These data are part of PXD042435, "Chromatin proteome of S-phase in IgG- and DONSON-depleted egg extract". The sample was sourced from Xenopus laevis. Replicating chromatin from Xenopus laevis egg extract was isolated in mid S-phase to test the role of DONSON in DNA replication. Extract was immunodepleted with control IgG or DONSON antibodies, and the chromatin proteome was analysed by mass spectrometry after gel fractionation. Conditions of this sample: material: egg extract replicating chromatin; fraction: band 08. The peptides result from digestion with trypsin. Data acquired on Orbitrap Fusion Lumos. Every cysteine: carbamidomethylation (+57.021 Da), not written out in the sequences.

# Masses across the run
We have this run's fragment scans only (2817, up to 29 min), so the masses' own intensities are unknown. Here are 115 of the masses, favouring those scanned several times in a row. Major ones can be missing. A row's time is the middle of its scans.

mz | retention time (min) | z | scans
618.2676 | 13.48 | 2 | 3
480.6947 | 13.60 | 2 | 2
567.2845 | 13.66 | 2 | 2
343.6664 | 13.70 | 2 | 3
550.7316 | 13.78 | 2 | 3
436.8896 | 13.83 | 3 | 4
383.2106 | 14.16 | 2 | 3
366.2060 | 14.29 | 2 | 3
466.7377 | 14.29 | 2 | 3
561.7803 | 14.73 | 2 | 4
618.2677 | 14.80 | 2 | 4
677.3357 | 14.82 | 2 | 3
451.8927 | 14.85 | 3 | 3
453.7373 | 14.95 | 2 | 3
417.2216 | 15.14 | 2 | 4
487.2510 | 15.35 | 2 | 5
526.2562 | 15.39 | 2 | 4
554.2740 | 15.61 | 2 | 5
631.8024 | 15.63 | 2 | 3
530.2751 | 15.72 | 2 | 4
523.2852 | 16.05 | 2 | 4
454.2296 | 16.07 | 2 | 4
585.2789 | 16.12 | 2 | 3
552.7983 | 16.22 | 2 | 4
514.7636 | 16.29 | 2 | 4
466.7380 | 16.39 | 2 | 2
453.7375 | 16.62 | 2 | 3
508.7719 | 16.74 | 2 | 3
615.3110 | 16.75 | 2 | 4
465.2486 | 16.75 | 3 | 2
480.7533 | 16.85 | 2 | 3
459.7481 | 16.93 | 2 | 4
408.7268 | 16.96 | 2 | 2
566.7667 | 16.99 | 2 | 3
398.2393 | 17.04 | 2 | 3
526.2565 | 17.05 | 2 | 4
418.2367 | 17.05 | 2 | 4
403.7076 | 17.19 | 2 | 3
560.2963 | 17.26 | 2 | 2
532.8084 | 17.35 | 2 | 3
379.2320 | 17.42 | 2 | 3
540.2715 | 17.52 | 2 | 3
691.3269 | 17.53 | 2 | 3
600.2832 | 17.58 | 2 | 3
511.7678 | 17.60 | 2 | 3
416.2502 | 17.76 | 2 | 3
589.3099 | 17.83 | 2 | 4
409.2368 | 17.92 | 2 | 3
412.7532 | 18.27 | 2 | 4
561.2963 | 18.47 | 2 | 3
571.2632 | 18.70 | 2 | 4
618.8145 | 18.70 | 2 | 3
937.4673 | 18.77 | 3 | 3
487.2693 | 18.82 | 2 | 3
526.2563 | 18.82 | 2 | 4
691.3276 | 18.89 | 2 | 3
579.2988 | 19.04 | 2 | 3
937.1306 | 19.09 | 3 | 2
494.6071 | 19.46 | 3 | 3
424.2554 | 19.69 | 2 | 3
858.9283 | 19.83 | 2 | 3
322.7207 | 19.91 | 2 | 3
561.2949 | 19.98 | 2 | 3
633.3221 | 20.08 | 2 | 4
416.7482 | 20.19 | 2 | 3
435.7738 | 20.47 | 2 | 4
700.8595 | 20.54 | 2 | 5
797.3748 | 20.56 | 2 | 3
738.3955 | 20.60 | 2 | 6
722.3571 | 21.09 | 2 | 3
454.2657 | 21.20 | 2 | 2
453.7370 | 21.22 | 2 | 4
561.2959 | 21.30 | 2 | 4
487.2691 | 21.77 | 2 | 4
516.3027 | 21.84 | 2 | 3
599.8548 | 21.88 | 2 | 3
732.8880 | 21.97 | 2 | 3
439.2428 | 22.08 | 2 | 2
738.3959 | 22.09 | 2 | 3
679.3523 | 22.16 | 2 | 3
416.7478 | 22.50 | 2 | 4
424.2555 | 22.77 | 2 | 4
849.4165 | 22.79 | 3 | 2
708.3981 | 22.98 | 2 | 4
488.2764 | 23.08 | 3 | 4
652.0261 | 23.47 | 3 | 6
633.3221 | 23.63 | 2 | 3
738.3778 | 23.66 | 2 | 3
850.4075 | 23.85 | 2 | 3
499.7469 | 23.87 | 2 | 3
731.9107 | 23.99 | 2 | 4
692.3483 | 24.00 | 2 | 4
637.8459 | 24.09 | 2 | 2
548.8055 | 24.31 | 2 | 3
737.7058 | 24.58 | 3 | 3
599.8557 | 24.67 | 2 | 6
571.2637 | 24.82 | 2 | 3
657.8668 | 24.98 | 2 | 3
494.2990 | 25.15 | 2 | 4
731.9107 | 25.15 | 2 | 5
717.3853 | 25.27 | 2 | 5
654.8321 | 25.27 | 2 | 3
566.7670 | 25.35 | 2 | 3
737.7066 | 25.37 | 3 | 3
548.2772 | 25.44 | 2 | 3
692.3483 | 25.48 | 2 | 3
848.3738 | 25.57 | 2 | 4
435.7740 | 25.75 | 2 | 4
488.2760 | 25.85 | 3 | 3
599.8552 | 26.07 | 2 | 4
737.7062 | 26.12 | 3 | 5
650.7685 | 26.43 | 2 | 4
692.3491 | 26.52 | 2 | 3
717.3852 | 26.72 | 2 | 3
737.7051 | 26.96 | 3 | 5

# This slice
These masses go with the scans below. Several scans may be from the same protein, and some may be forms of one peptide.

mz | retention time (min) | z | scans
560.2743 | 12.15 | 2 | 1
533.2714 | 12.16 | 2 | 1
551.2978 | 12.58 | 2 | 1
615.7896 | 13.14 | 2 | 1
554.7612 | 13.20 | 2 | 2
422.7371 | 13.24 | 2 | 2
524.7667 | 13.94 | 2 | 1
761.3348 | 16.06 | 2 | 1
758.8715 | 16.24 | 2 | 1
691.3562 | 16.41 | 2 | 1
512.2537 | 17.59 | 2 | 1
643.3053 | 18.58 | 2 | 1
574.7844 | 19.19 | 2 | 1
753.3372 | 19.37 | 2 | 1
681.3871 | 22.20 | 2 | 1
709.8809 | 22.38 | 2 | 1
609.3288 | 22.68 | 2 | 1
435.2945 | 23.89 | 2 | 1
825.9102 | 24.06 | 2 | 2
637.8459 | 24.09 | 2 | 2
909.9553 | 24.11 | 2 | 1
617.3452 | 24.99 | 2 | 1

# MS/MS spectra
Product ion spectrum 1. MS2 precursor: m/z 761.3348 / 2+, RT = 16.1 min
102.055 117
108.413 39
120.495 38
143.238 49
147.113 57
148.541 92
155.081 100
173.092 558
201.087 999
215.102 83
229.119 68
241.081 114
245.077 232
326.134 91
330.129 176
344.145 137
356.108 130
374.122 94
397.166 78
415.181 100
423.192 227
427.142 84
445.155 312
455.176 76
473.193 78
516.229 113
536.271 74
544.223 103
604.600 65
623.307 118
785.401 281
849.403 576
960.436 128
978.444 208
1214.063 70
Ion assignments: 102.055 imm E, 147.113 y1, 173.092 a2, 201.087 b2, 215.102 internal DV, 229.119 internal VE, 245.077 internal ED, 326.134 internal EDV-H2O, 330.129 b3, 344.145 internal EDV, 356.108 internal EED-H2O, 374.122 internal EED, 423.192 y3, 427.142 b4-H2O, 445.155 b4, 516.229 a5, 536.271 y4, 544.223 b5, 623.307 y5, 785.401 y7-CH4SO, 849.403 y7, 960.436 y8-H2O, 978.444 y8
Peptide candidates:
- AEEDVEPESIM[Oxidation]EK (99%)

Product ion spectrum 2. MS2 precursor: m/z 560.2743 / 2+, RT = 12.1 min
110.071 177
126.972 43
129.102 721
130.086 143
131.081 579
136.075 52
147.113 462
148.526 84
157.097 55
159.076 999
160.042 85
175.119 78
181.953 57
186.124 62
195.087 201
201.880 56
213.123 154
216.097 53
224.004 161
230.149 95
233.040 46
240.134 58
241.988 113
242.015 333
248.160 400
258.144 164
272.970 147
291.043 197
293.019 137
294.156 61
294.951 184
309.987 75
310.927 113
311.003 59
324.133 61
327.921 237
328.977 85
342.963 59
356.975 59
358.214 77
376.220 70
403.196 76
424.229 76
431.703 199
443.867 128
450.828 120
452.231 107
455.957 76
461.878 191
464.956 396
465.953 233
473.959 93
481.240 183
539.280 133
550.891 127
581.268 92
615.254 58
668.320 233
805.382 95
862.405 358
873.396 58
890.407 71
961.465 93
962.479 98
Ion assignments: 110.071 imm H, 129.102 y1-H2O, 130.086 y1-NH3, 131.081 a2, 136.075 imm Y, 147.113 y1, 157.097 internal VG, 159.076 b2, 195.087 internal GH, 230.149 a3, 240.134 b3-H2O, 248.160 y2, 258.144 b3, 294.156 internal VGH, 324.133 internal GHE, 358.214 y3-H2O, 376.220 y3, 403.196 y6++, 424.229 a5, 431.703 y7++, 452.231 b5, 481.240 y8++, 539.280 y4, 581.268 b6, 668.320 y5, 805.382 y6, 862.405 y7, 961.465 y8
Peptide candidates:
- SAVGHEYQTK (99%)

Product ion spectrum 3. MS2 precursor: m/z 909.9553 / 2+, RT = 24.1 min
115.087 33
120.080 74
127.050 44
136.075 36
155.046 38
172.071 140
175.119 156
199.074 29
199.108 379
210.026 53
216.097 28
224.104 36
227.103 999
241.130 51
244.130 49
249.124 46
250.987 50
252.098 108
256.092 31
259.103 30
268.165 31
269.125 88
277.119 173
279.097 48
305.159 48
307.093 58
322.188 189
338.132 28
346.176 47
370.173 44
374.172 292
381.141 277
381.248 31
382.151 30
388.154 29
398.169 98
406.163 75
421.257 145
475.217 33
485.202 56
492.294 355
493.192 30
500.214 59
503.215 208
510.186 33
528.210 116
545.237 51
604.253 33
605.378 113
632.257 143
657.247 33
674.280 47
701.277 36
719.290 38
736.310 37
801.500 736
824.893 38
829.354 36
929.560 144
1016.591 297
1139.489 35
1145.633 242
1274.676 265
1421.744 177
Ion assignments: 120.080 imm F, 155.046 b2-NH3, 172.071 b2, 175.119 y1, 199.108 internal PE-CO, 216.097 internal SQ, 227.103 internal PE, 241.130 a3, 249.124 internal EF-CO, 252.098 b3-NH3, 269.125 b3, 277.119 internal EF, 305.159 y2-NH3, 322.188 y2, 370.173 a4, 374.172 internal PEF, 381.141 b4-NH3, 381.248 internal PVIA, 388.154 internal EFE-H2O, 398.169 b4, 406.163 internal EFE, 421.257 y3, 492.294 y4, 493.192 internal FEES, 503.215 internal PEFE, 528.210 b5-NH3, 545.237 b5, 605.378 y5, 632.257 internal PEFEE, 657.247 b6-NH3, 674.280 b6, 719.290 internal PEFEES, 801.500 y7, 929.560 y8, 1016.591 y9, 1145.633 y10, 1274.676 y11, 1421.744 y12
Peptide candidates:
- GNPEFEESQPVIAVFR (99%)

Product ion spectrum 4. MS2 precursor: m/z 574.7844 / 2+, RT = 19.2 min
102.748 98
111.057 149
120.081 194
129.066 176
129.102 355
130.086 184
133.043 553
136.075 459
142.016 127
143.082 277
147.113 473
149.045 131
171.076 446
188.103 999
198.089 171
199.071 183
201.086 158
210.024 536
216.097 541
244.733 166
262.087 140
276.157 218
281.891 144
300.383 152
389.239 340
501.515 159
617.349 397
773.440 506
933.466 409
Ion assignments: 129.102 y1-H2O, 130.086 y1-NH3, 133.043 imm C(cam), 147.113 y1, 188.103 a2, 198.089 b2-H2O, 199.071 b2-NH3, 216.097 b2, 262.087 internal TC, 276.157 y2, 389.239 y3, 617.349 y5, 773.440 y7, 933.466 y8
Peptide candidates:
- NTCGVLDLEK (99%)

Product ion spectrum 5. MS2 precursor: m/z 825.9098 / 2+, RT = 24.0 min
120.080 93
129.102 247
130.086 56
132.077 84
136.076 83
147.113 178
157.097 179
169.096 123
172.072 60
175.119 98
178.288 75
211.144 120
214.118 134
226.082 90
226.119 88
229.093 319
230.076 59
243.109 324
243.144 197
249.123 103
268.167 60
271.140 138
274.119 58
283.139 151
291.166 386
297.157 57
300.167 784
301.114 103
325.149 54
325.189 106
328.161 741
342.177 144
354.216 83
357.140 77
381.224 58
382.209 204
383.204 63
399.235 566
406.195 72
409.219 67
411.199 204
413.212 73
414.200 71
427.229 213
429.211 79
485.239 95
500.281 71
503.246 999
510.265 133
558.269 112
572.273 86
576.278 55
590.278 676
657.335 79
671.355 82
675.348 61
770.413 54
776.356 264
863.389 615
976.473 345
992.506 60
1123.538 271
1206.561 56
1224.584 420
Ion assignments: 120.080 imm F, 129.102 a2, 130.086 y1-NH3, 147.113 y1, 157.097 b2, 172.072 internal GGG, 214.118 b3, 229.093 internal GGGG, 243.144 a4, 249.123 internal TF, 271.140 b4, 274.119 internal SW, 291.166 y3, 300.167 a5, 328.161 b5, 357.140 internal SPDG, 399.235 a6, 406.195 y4, 409.219 b6-H2O, 427.229 b6, 485.239 y5-H2O, 503.246 y5, 510.265 b7-H2O, 572.273 y6-H2O, 590.278 y6, 657.335 b8-H2O, 675.348 b8, 770.413 b9-H2O, 776.356 y7, 863.389 y8, 976.473 y9, 1123.538 y10, 1224.584 y11
Peptide candidates:
- VGGGGVTFLSWSPDGSK (99%)

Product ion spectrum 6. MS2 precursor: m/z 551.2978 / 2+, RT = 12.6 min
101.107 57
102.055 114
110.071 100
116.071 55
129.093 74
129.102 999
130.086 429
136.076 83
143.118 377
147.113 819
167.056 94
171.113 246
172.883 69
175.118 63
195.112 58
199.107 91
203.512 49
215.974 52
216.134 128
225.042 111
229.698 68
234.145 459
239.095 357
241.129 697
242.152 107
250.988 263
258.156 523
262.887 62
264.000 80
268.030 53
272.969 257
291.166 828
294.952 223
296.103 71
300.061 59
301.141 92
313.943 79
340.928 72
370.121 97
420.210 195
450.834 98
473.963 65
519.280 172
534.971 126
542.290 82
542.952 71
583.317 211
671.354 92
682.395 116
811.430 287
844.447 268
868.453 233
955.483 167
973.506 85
Ion assignments: 101.107 imm K, 102.055 imm E, 129.102 y1-H2O, 130.086 y1-NH3, 147.113 y1, 216.134 y2-H2O, 234.145 y2, 241.129 b2-NH3, 258.156 b2, 291.166 y3, 420.210 y4, 519.280 y5, 542.290 precursor-H2O++, 583.317 b5, 682.395 b6, 811.430 b7, 844.447 y8, 868.453 b8, 955.483 b9
Peptide candidates:
- TRPVEVEGSK (99%)

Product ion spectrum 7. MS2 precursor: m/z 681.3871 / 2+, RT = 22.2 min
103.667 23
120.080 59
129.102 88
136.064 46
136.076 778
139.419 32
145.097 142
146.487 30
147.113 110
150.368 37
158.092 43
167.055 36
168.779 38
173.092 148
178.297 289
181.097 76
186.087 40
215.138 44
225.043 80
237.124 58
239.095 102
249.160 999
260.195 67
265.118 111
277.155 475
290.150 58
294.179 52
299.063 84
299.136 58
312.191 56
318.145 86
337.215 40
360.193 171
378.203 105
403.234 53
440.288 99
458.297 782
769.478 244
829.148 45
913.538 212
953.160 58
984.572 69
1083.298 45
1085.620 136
Ion assignments: 129.102 y1-H2O, 136.076 imm Y, 145.097 internal TA-CO, 147.113 y1, 173.092 internal TA, 215.138 internal TI, 237.124 internal YT-CO, 249.160 a2, 260.195 y2, 265.118 internal YT, 277.155 b2, 294.179 internal PTI-H2O, 312.191 internal PTI, 360.193 b3-H2O, 378.203 b3, 440.288 y4-H2O, 458.297 y4, 769.478 y7, 913.538 y9, 984.572 y10, 1085.620 y11
Peptide candidates:
- IYTAGSPTIPTLK (99%)

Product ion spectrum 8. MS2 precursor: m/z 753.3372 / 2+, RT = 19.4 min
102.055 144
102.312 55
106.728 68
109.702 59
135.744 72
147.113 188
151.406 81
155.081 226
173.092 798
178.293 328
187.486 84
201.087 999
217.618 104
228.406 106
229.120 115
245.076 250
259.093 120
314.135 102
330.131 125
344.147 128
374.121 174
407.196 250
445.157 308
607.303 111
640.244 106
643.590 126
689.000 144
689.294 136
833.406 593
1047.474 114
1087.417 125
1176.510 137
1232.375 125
Relative to scan 1, the neutral mass is about 16.00 Da lighter. The peaks in common include scan 1's b2, b3, b4 and y1. Shifted by that mass: scan 1's y3 to 407.196, y7 to 833.406.
Ion assignments: 102.055 imm E, 147.113 y1, 173.092 a2, 201.087 b2, 229.120 internal VE, 245.076 internal ED, 259.093 internal EE, 314.135 internal PES, 330.131 b3, 344.147 internal EDV, 374.121 internal EED, 407.196 y3, 445.157 b4, 833.406 y7
Peptide candidates:
- AEEDVEPESIMEK (99%)

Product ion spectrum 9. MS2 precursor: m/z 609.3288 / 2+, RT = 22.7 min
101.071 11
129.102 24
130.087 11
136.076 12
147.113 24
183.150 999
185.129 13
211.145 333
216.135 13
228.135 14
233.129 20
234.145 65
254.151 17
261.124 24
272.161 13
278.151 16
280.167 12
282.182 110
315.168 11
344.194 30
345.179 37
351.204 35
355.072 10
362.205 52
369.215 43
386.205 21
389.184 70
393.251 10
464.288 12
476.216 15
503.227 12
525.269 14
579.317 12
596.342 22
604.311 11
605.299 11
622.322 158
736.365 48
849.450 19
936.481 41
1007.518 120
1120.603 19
Ion assignments: 101.071 imm Q, 129.102 y1-H2O, 130.087 y1-NH3, 147.113 y1, 183.150 a2, 185.129 internal AL, 211.145 b2, 254.151 internal SAL-H2O, 272.161 internal SAL, 280.167 b3-H2O, 351.204 b4-H2O, 369.215 b4, 464.288 b5-H2O, 736.365 y6, 849.450 y7, 1007.518 y9
Peptide candidates:
- IPSALQCVTTK (45%)
- another sequence or form (55%)

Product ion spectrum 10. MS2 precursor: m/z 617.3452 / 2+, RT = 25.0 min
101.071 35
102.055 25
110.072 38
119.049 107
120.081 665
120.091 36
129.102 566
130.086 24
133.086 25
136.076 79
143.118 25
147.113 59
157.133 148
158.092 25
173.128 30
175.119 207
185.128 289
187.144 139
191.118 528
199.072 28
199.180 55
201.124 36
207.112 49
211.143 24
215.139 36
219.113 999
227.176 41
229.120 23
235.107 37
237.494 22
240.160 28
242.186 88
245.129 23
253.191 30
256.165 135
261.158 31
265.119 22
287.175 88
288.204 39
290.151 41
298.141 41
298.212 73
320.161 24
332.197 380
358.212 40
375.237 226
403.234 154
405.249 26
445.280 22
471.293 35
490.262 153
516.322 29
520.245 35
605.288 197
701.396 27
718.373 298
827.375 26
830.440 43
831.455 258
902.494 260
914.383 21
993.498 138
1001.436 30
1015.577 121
Ion assignments: 120.081 imm F, 157.133 internal AL-CO, 158.092 y1-NH3, 173.128 internal SI-CO, 175.119 y1, 185.128 internal AL, 191.118 a2, 199.180 internal LL-CO, 201.124 internal SI, 219.113 b2, 227.176 internal LL, 229.120 internal LD, 256.165 internal ALA, 288.204 y2, 298.212 internal LAL, 332.197 b3, 358.212 y3-NH3, 375.237 y3, 403.234 b4, 490.262 y4, 516.322 b5, 605.288 y5, 718.373 y6, 831.455 y7, 902.494 y8, 1015.577 y9
Peptide candidates:
- FALALLDDSIR (99%)

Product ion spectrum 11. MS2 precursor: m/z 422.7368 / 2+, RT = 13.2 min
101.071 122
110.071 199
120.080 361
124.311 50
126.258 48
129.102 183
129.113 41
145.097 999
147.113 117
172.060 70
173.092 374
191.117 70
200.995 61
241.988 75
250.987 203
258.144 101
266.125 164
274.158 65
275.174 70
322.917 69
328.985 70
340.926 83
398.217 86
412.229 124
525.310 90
Ion assignments: 101.071 imm Q, 110.071 imm H, 120.080 imm F, 129.102 y1-H2O, 145.097 a2, 147.113 y1, 173.092 b2, 258.144 y2-NH3, 266.125 internal HQ, 275.174 y2, 398.217 internal FIH, 412.229 y3, 525.310 y4
Peptide candidates:
- TAFIHQK (98%)

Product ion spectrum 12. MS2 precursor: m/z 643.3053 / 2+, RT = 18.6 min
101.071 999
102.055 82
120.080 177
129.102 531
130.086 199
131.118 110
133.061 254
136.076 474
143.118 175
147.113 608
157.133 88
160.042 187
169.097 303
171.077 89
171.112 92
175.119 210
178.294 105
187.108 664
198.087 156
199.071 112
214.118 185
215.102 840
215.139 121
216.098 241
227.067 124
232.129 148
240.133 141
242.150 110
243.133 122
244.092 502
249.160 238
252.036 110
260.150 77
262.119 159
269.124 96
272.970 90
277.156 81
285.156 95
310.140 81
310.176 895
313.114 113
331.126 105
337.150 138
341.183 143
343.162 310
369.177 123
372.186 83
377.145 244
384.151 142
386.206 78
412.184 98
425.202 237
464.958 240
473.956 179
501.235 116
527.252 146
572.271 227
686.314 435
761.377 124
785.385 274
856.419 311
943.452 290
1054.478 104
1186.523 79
Ion assignments: 101.071 imm Q, 120.080 imm F, 129.102 y1-H2O, 130.086 y1-NH3, 136.076 imm Y, 143.118 internal AV-CO, 147.113 y1, 171.112 internal AV, 187.108 a2, 198.087 internal QS-H2O, 214.118 internal VN, 215.102 b2, 216.098 internal QS, 244.092 internal DQ, 262.119 internal NF, 285.156 internal AVN, 310.176 y2, 313.114 internal DQS-H2O, 331.126 internal DQS, 343.162 b3, 372.186 internal SAVN, 377.145 internal NFD, 386.206 internal QSAV, 412.184 b4-H2O, 425.202 y3, 501.235 b5, 527.252 y9-H2O++, 572.271 y4, 686.314 y5, 785.385 y6, 856.419 y7, 943.452 y8, 1054.478 y9-NH3
Peptide candidates:
- VDQSAVNFDYK (99%)

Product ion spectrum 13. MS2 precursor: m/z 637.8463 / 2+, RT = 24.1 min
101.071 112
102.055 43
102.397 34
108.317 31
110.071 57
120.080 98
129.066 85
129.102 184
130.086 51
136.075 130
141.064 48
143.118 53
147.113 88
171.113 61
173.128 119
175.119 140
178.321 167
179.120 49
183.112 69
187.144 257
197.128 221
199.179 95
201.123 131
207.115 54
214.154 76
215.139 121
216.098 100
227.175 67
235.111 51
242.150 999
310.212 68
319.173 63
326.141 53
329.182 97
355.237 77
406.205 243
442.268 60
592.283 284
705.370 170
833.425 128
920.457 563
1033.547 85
Ion assignments: 101.071 a2, 129.066 b2, 173.128 internal LS-CO, 175.119 y1, 183.112 internal LS-H2O, 199.179 internal LL-CO, 201.123 internal LS, 214.154 a3, 216.098 internal SQ, 227.175 internal LL, 242.150 b3, 319.173 y3, 329.182 internal LSQ, 355.237 b4, 406.205 y4, 442.268 b5, 592.283 y5, 705.370 y6, 833.425 y7, 920.457 y8, 1033.547 y9
Peptide candidates:
- GALLSQLWSSGR (99%)

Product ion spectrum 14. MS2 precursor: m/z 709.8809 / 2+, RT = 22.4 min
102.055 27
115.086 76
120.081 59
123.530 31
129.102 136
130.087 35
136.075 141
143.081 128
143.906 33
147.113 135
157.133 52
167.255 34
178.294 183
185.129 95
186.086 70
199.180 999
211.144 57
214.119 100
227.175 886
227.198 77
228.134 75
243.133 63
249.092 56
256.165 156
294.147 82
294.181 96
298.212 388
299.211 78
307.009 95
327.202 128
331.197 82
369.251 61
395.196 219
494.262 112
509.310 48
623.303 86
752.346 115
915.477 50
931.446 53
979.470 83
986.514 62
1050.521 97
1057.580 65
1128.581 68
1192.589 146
Ion assignments: 102.055 imm E, 115.086 internal AA-CO, 129.102 y1-H2O, 130.087 y1-NH3, 143.081 internal AA, 147.113 y1, 157.133 internal LA-CO, 185.129 internal LA, 186.086 internal AN, 199.180 a2, 214.119 internal AAA, 227.175 b2, 228.134 internal NL, 243.133 internal LE, 249.092 internal TM[Oxidation], 256.165 internal LAA, 294.147 y2, 298.212 b3, 327.202 internal LAAA, 331.197 y3-CH4SO, 369.251 b4, 395.196 y3, 494.262 y4, 623.303 y5, 752.346 y6, 915.477 y8-CH4SO, 979.470 y8, 986.514 y9-CH4SO, 1050.521 y9, 1128.581 y11-CH4SO, 1192.589 y11
Peptide candidates:
- LLAAANLEEVTM[Oxidation]K (99%)

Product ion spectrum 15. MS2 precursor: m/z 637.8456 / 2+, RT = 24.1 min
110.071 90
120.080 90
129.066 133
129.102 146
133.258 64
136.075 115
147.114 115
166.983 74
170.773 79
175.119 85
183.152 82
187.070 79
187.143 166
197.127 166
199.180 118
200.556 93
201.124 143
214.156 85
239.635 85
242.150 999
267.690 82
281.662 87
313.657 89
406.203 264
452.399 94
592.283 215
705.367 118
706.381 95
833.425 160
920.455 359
Same precursor as scan 13 and at about the same time. Recurring here: scan 13's b2, b3, y1, y4, y5, y6, y7 and y8.
Ion assignments: 129.066 b2, 175.119 y1, 201.124 internal LS, 214.156 a3, 242.150 b3, 406.203 y4, 592.283 y5, 705.367 y6, 833.425 y7, 920.455 y8
Peptide candidates:
- GALLSQLWSSGR (99%)

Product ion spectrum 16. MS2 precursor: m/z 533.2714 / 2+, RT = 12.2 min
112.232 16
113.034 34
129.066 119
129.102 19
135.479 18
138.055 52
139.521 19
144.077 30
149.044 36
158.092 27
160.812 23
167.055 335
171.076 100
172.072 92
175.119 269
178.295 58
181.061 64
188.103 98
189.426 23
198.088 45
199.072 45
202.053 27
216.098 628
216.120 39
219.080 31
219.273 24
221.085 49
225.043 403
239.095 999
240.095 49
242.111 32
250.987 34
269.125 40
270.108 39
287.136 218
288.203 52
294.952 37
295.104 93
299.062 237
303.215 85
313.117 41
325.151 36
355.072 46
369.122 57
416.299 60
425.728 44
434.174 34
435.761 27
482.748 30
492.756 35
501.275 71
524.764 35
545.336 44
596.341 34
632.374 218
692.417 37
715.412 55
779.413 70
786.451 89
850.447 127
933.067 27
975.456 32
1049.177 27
Ion assignments: 158.092 y1-NH3, 175.119 y1, 188.103 a2, 198.088 b2-H2O, 199.072 b2-NH3, 216.098 b2, 269.125 b3-H2O, 270.108 b3-NH3, 287.136 b3, 303.215 y2, 416.299 y3, 425.728 y7++, 434.174 b4, 482.748 y8++, 501.275 precursor-CH4SO++, 524.764 precursor-NH3++, 545.336 y4, 632.374 y5, 715.412 y6-CH4SO, 779.413 y6, 786.451 y7-CH4SO, 850.447 y7
Peptide candidates:
- TNAM[Oxidation]SEIKR (99%)

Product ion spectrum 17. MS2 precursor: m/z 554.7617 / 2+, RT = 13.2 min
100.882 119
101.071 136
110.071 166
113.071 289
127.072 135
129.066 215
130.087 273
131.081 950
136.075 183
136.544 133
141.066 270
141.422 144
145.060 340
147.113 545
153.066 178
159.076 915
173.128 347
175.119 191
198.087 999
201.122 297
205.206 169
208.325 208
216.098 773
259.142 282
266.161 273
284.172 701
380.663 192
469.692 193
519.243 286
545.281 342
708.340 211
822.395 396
Ion assignments: 101.071 internal GA-CO, 110.071 imm H, 129.066 internal GA, 130.087 y1-NH3, 131.081 a2, 136.075 imm Y, 141.066 b2-H2O, 145.060 internal SG, 147.113 y1, 159.076 b2, 198.087 b3-H2O, 216.098 b3, 266.161 y2-H2O, 284.172 y2, 519.243 y9++, 545.281 y4, 708.340 y5, 822.395 y6
Peptide candidates:
- ASGANYNFHK (99%)

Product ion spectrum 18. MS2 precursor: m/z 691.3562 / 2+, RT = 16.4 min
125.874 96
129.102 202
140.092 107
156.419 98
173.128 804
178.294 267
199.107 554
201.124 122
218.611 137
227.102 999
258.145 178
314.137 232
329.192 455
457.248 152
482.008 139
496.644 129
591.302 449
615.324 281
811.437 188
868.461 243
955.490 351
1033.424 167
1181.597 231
Ion assignments: 173.128 a2, 199.107 internal PE-CO, 201.124 b2, 227.102 internal PE, 258.145 internal VSA, 329.192 y3, 457.248 y4, 591.302 y12++, 615.324 y6, 811.437 y8, 868.461 y9, 955.490 y10, 1181.597 y12
Peptide candidates:
- SLPESGPVSAQPGR (99%)

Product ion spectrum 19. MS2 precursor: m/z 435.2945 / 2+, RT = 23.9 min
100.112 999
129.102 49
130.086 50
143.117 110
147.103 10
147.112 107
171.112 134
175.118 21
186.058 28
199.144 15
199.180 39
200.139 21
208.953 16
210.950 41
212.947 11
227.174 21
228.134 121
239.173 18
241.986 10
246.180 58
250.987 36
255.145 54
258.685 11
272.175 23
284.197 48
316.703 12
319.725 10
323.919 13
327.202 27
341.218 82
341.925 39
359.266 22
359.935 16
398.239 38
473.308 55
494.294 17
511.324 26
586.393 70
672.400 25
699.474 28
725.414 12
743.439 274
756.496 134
Ion assignments: 129.102 y1-H2O, 130.086 y1-NH3, 143.117 a2, 147.112 y1, 171.112 b2, 246.180 y2, 284.197 b3, 327.202 internal NLV, 341.218 internal LIN, 359.266 y3, 398.239 internal GLIN, 473.308 y4, 494.294 b5-NH3, 511.324 b5, 586.393 y5, 699.474 y6, 756.496 y7
Peptide candidates:
- LGLINLVK (99%)

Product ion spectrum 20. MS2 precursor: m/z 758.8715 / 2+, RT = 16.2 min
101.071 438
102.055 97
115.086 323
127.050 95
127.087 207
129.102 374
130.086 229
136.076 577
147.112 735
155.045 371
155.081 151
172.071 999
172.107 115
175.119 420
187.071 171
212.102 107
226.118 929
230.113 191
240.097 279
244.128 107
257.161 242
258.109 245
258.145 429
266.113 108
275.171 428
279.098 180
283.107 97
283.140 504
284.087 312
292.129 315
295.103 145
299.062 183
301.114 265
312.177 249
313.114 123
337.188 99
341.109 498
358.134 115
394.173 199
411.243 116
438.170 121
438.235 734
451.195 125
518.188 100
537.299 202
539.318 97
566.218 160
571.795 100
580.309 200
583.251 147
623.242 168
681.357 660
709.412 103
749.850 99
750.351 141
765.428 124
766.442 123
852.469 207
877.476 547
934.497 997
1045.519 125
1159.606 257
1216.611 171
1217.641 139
Ion assignments: 101.071 imm Q, 102.055 imm E, 127.087 internal GP-CO, 129.102 y1-H2O, 130.086 y1-NH3, 136.076 imm Y, 147.112 y1, 155.045 b2-NH3, 155.081 internal GP, 172.071 b2, 187.071 internal EG, 226.118 internal PQ, 244.128 internal VGS, 257.161 y2-H2O, 258.145 y2-NH3, 275.171 y2, 283.107 b3-H2O, 283.140 internal GPQ, 284.087 b3-NH3, 292.129 internal YQ, 301.114 b3, 341.109 b4-NH3, 358.134 b4, 438.235 y3, 537.299 y4, 566.218 b6-NH3, 571.795 y11-NH3++, 580.309 y11++, 583.251 b6, 623.242 b7-NH3, 681.357 y6, 750.351 precursor-NH3++, 877.476 y8, 934.497 y9, 1045.519 y10-NH3, 1159.606 y11
Peptide candidates:
- GNEGPQGPVGSVYQK (99%)

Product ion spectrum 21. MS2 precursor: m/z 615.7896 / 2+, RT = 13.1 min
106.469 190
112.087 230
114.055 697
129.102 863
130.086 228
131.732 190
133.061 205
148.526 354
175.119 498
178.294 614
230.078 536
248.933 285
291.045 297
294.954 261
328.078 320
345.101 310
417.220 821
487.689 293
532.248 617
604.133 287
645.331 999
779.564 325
Ion assignments: 112.087 imm R-NH3, 114.055 b1, 175.119 y1, 345.101 internal DND, 417.220 y3, 532.248 y4, 645.331 y5
Peptide candidates:
- [Acetyl]-ADNDKLDNQR (98%)

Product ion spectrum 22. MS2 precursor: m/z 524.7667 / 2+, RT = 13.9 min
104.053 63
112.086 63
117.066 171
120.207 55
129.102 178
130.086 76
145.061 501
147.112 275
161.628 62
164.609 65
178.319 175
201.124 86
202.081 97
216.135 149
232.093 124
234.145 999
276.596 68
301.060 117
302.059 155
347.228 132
Ion assignments: 117.066 a2, 129.102 y1-H2O, 130.086 y1-NH3, 145.061 b2, 147.112 y1, 201.124 internal IS, 202.081 internal SN, 216.135 y2-H2O, 232.093 b3, 234.145 y2, 347.228 y3
Peptide candidates:
- SGSNNELISK (98%)

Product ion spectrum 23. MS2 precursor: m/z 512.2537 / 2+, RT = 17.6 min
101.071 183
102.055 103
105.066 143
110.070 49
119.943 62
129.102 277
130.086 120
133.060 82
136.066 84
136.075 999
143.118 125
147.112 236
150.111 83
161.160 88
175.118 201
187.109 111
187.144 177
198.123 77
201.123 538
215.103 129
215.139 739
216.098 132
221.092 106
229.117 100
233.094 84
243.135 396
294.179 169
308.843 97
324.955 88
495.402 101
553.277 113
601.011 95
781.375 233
Ion assignments: none made
Peptide candidates: no reliable match

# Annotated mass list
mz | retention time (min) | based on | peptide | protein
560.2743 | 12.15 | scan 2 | SAVGHEYQTK | cttn.L
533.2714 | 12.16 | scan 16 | TNAM[Oxidation]SEIKR | dbnl-a (or a close relative)
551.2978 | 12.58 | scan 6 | TRPVEVEGSK | cttn.L
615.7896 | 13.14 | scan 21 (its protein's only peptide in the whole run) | [Acetyl]-ADNDKLDNQR | kpna4.S (rests on one peptide)
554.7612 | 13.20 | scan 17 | ASGANYNFHK | dbnl-a (or a close relative)
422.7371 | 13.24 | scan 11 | TAFIHQK | Aladin seven-bladed propeller domain-containing protein (A0A974DPV8)
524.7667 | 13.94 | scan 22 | SGSNNELISK | a variant or close relative of dek.L
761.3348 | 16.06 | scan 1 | AEEDVEPESIM[Oxidation]EK | dbnl-a (or a close relative)
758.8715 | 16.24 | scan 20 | GNEGPQGPVGSVYQK | dbnl-a (or a close relative)
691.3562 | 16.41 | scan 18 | SLPESGPVSAQPGR | dbnl-a
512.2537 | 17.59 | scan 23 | unknown | -
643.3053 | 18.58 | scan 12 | VDQSAVNFDYK | a variant or close relative of cttn.L
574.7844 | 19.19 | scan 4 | NTCGVLDLEK | dek.L
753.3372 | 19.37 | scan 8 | AEEDVEPESIMEK | dbnl-a (or a close relative)
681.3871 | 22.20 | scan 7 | IYTAGSPTIPTLK | Aladin seven-bladed propeller domain-containing protein (A0A974DPV8)
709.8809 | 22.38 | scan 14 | LLAAANLEEVTM[Oxidation]K | dek.L
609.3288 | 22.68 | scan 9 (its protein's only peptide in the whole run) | IPSALQCVTTK (only a guess) | Fibronectin type-III domain-containing protein (A0A974DNF4), if the peptide is right (rests on one peptide)
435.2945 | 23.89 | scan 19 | LGLINLVK | dek.L
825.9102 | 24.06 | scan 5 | VGGGGVTFLSWSPDGSK | Aladin seven-bladed propeller domain-containing protein (A0A974DPV8)
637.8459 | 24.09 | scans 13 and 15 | GALLSQLWSSGR | Aladin seven-bladed propeller domain-containing protein (A0A974DPV8)
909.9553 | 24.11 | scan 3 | GNPEFEESQPVIAVFR | Aladin seven-bladed propeller domain-containing protein (A0A974DPV8)
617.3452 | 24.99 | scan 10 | FALALLDDSIR | Aladin seven-bladed propeller domain-containing protein (A0A974DPV8)

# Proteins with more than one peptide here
- Scans 1, 8, 16, 17, 18 and 20: 5 peptides of Drebrin-like protein A (dbnl-a, Q7ZXQ9). These scans cover residues 119-131, 135-144, 149-172 and 265-278 of its 447 residues. 4 of the peptides could also come from a close relative.
- Scans 2, 6 and 12: 3 peptides of Cortactin L homeolog (cttn.L, Q6GNQ0) or of its close relatives.
- Scans 3, 5, 7, 10, 11, 13 and 15: 6 peptides of Aladin seven-bladed propeller domain-containing protein (XELAEV_18013592mg, A0A974DPV8). These scans cover residues 67-73, 166-189, 285-301, 417-432 and 467-478 of its 526 residues.
- Scans 4, 14, 19 and 22: 4 peptides of Protein DEK (dek.L, Q2KHP5) or of its close relatives.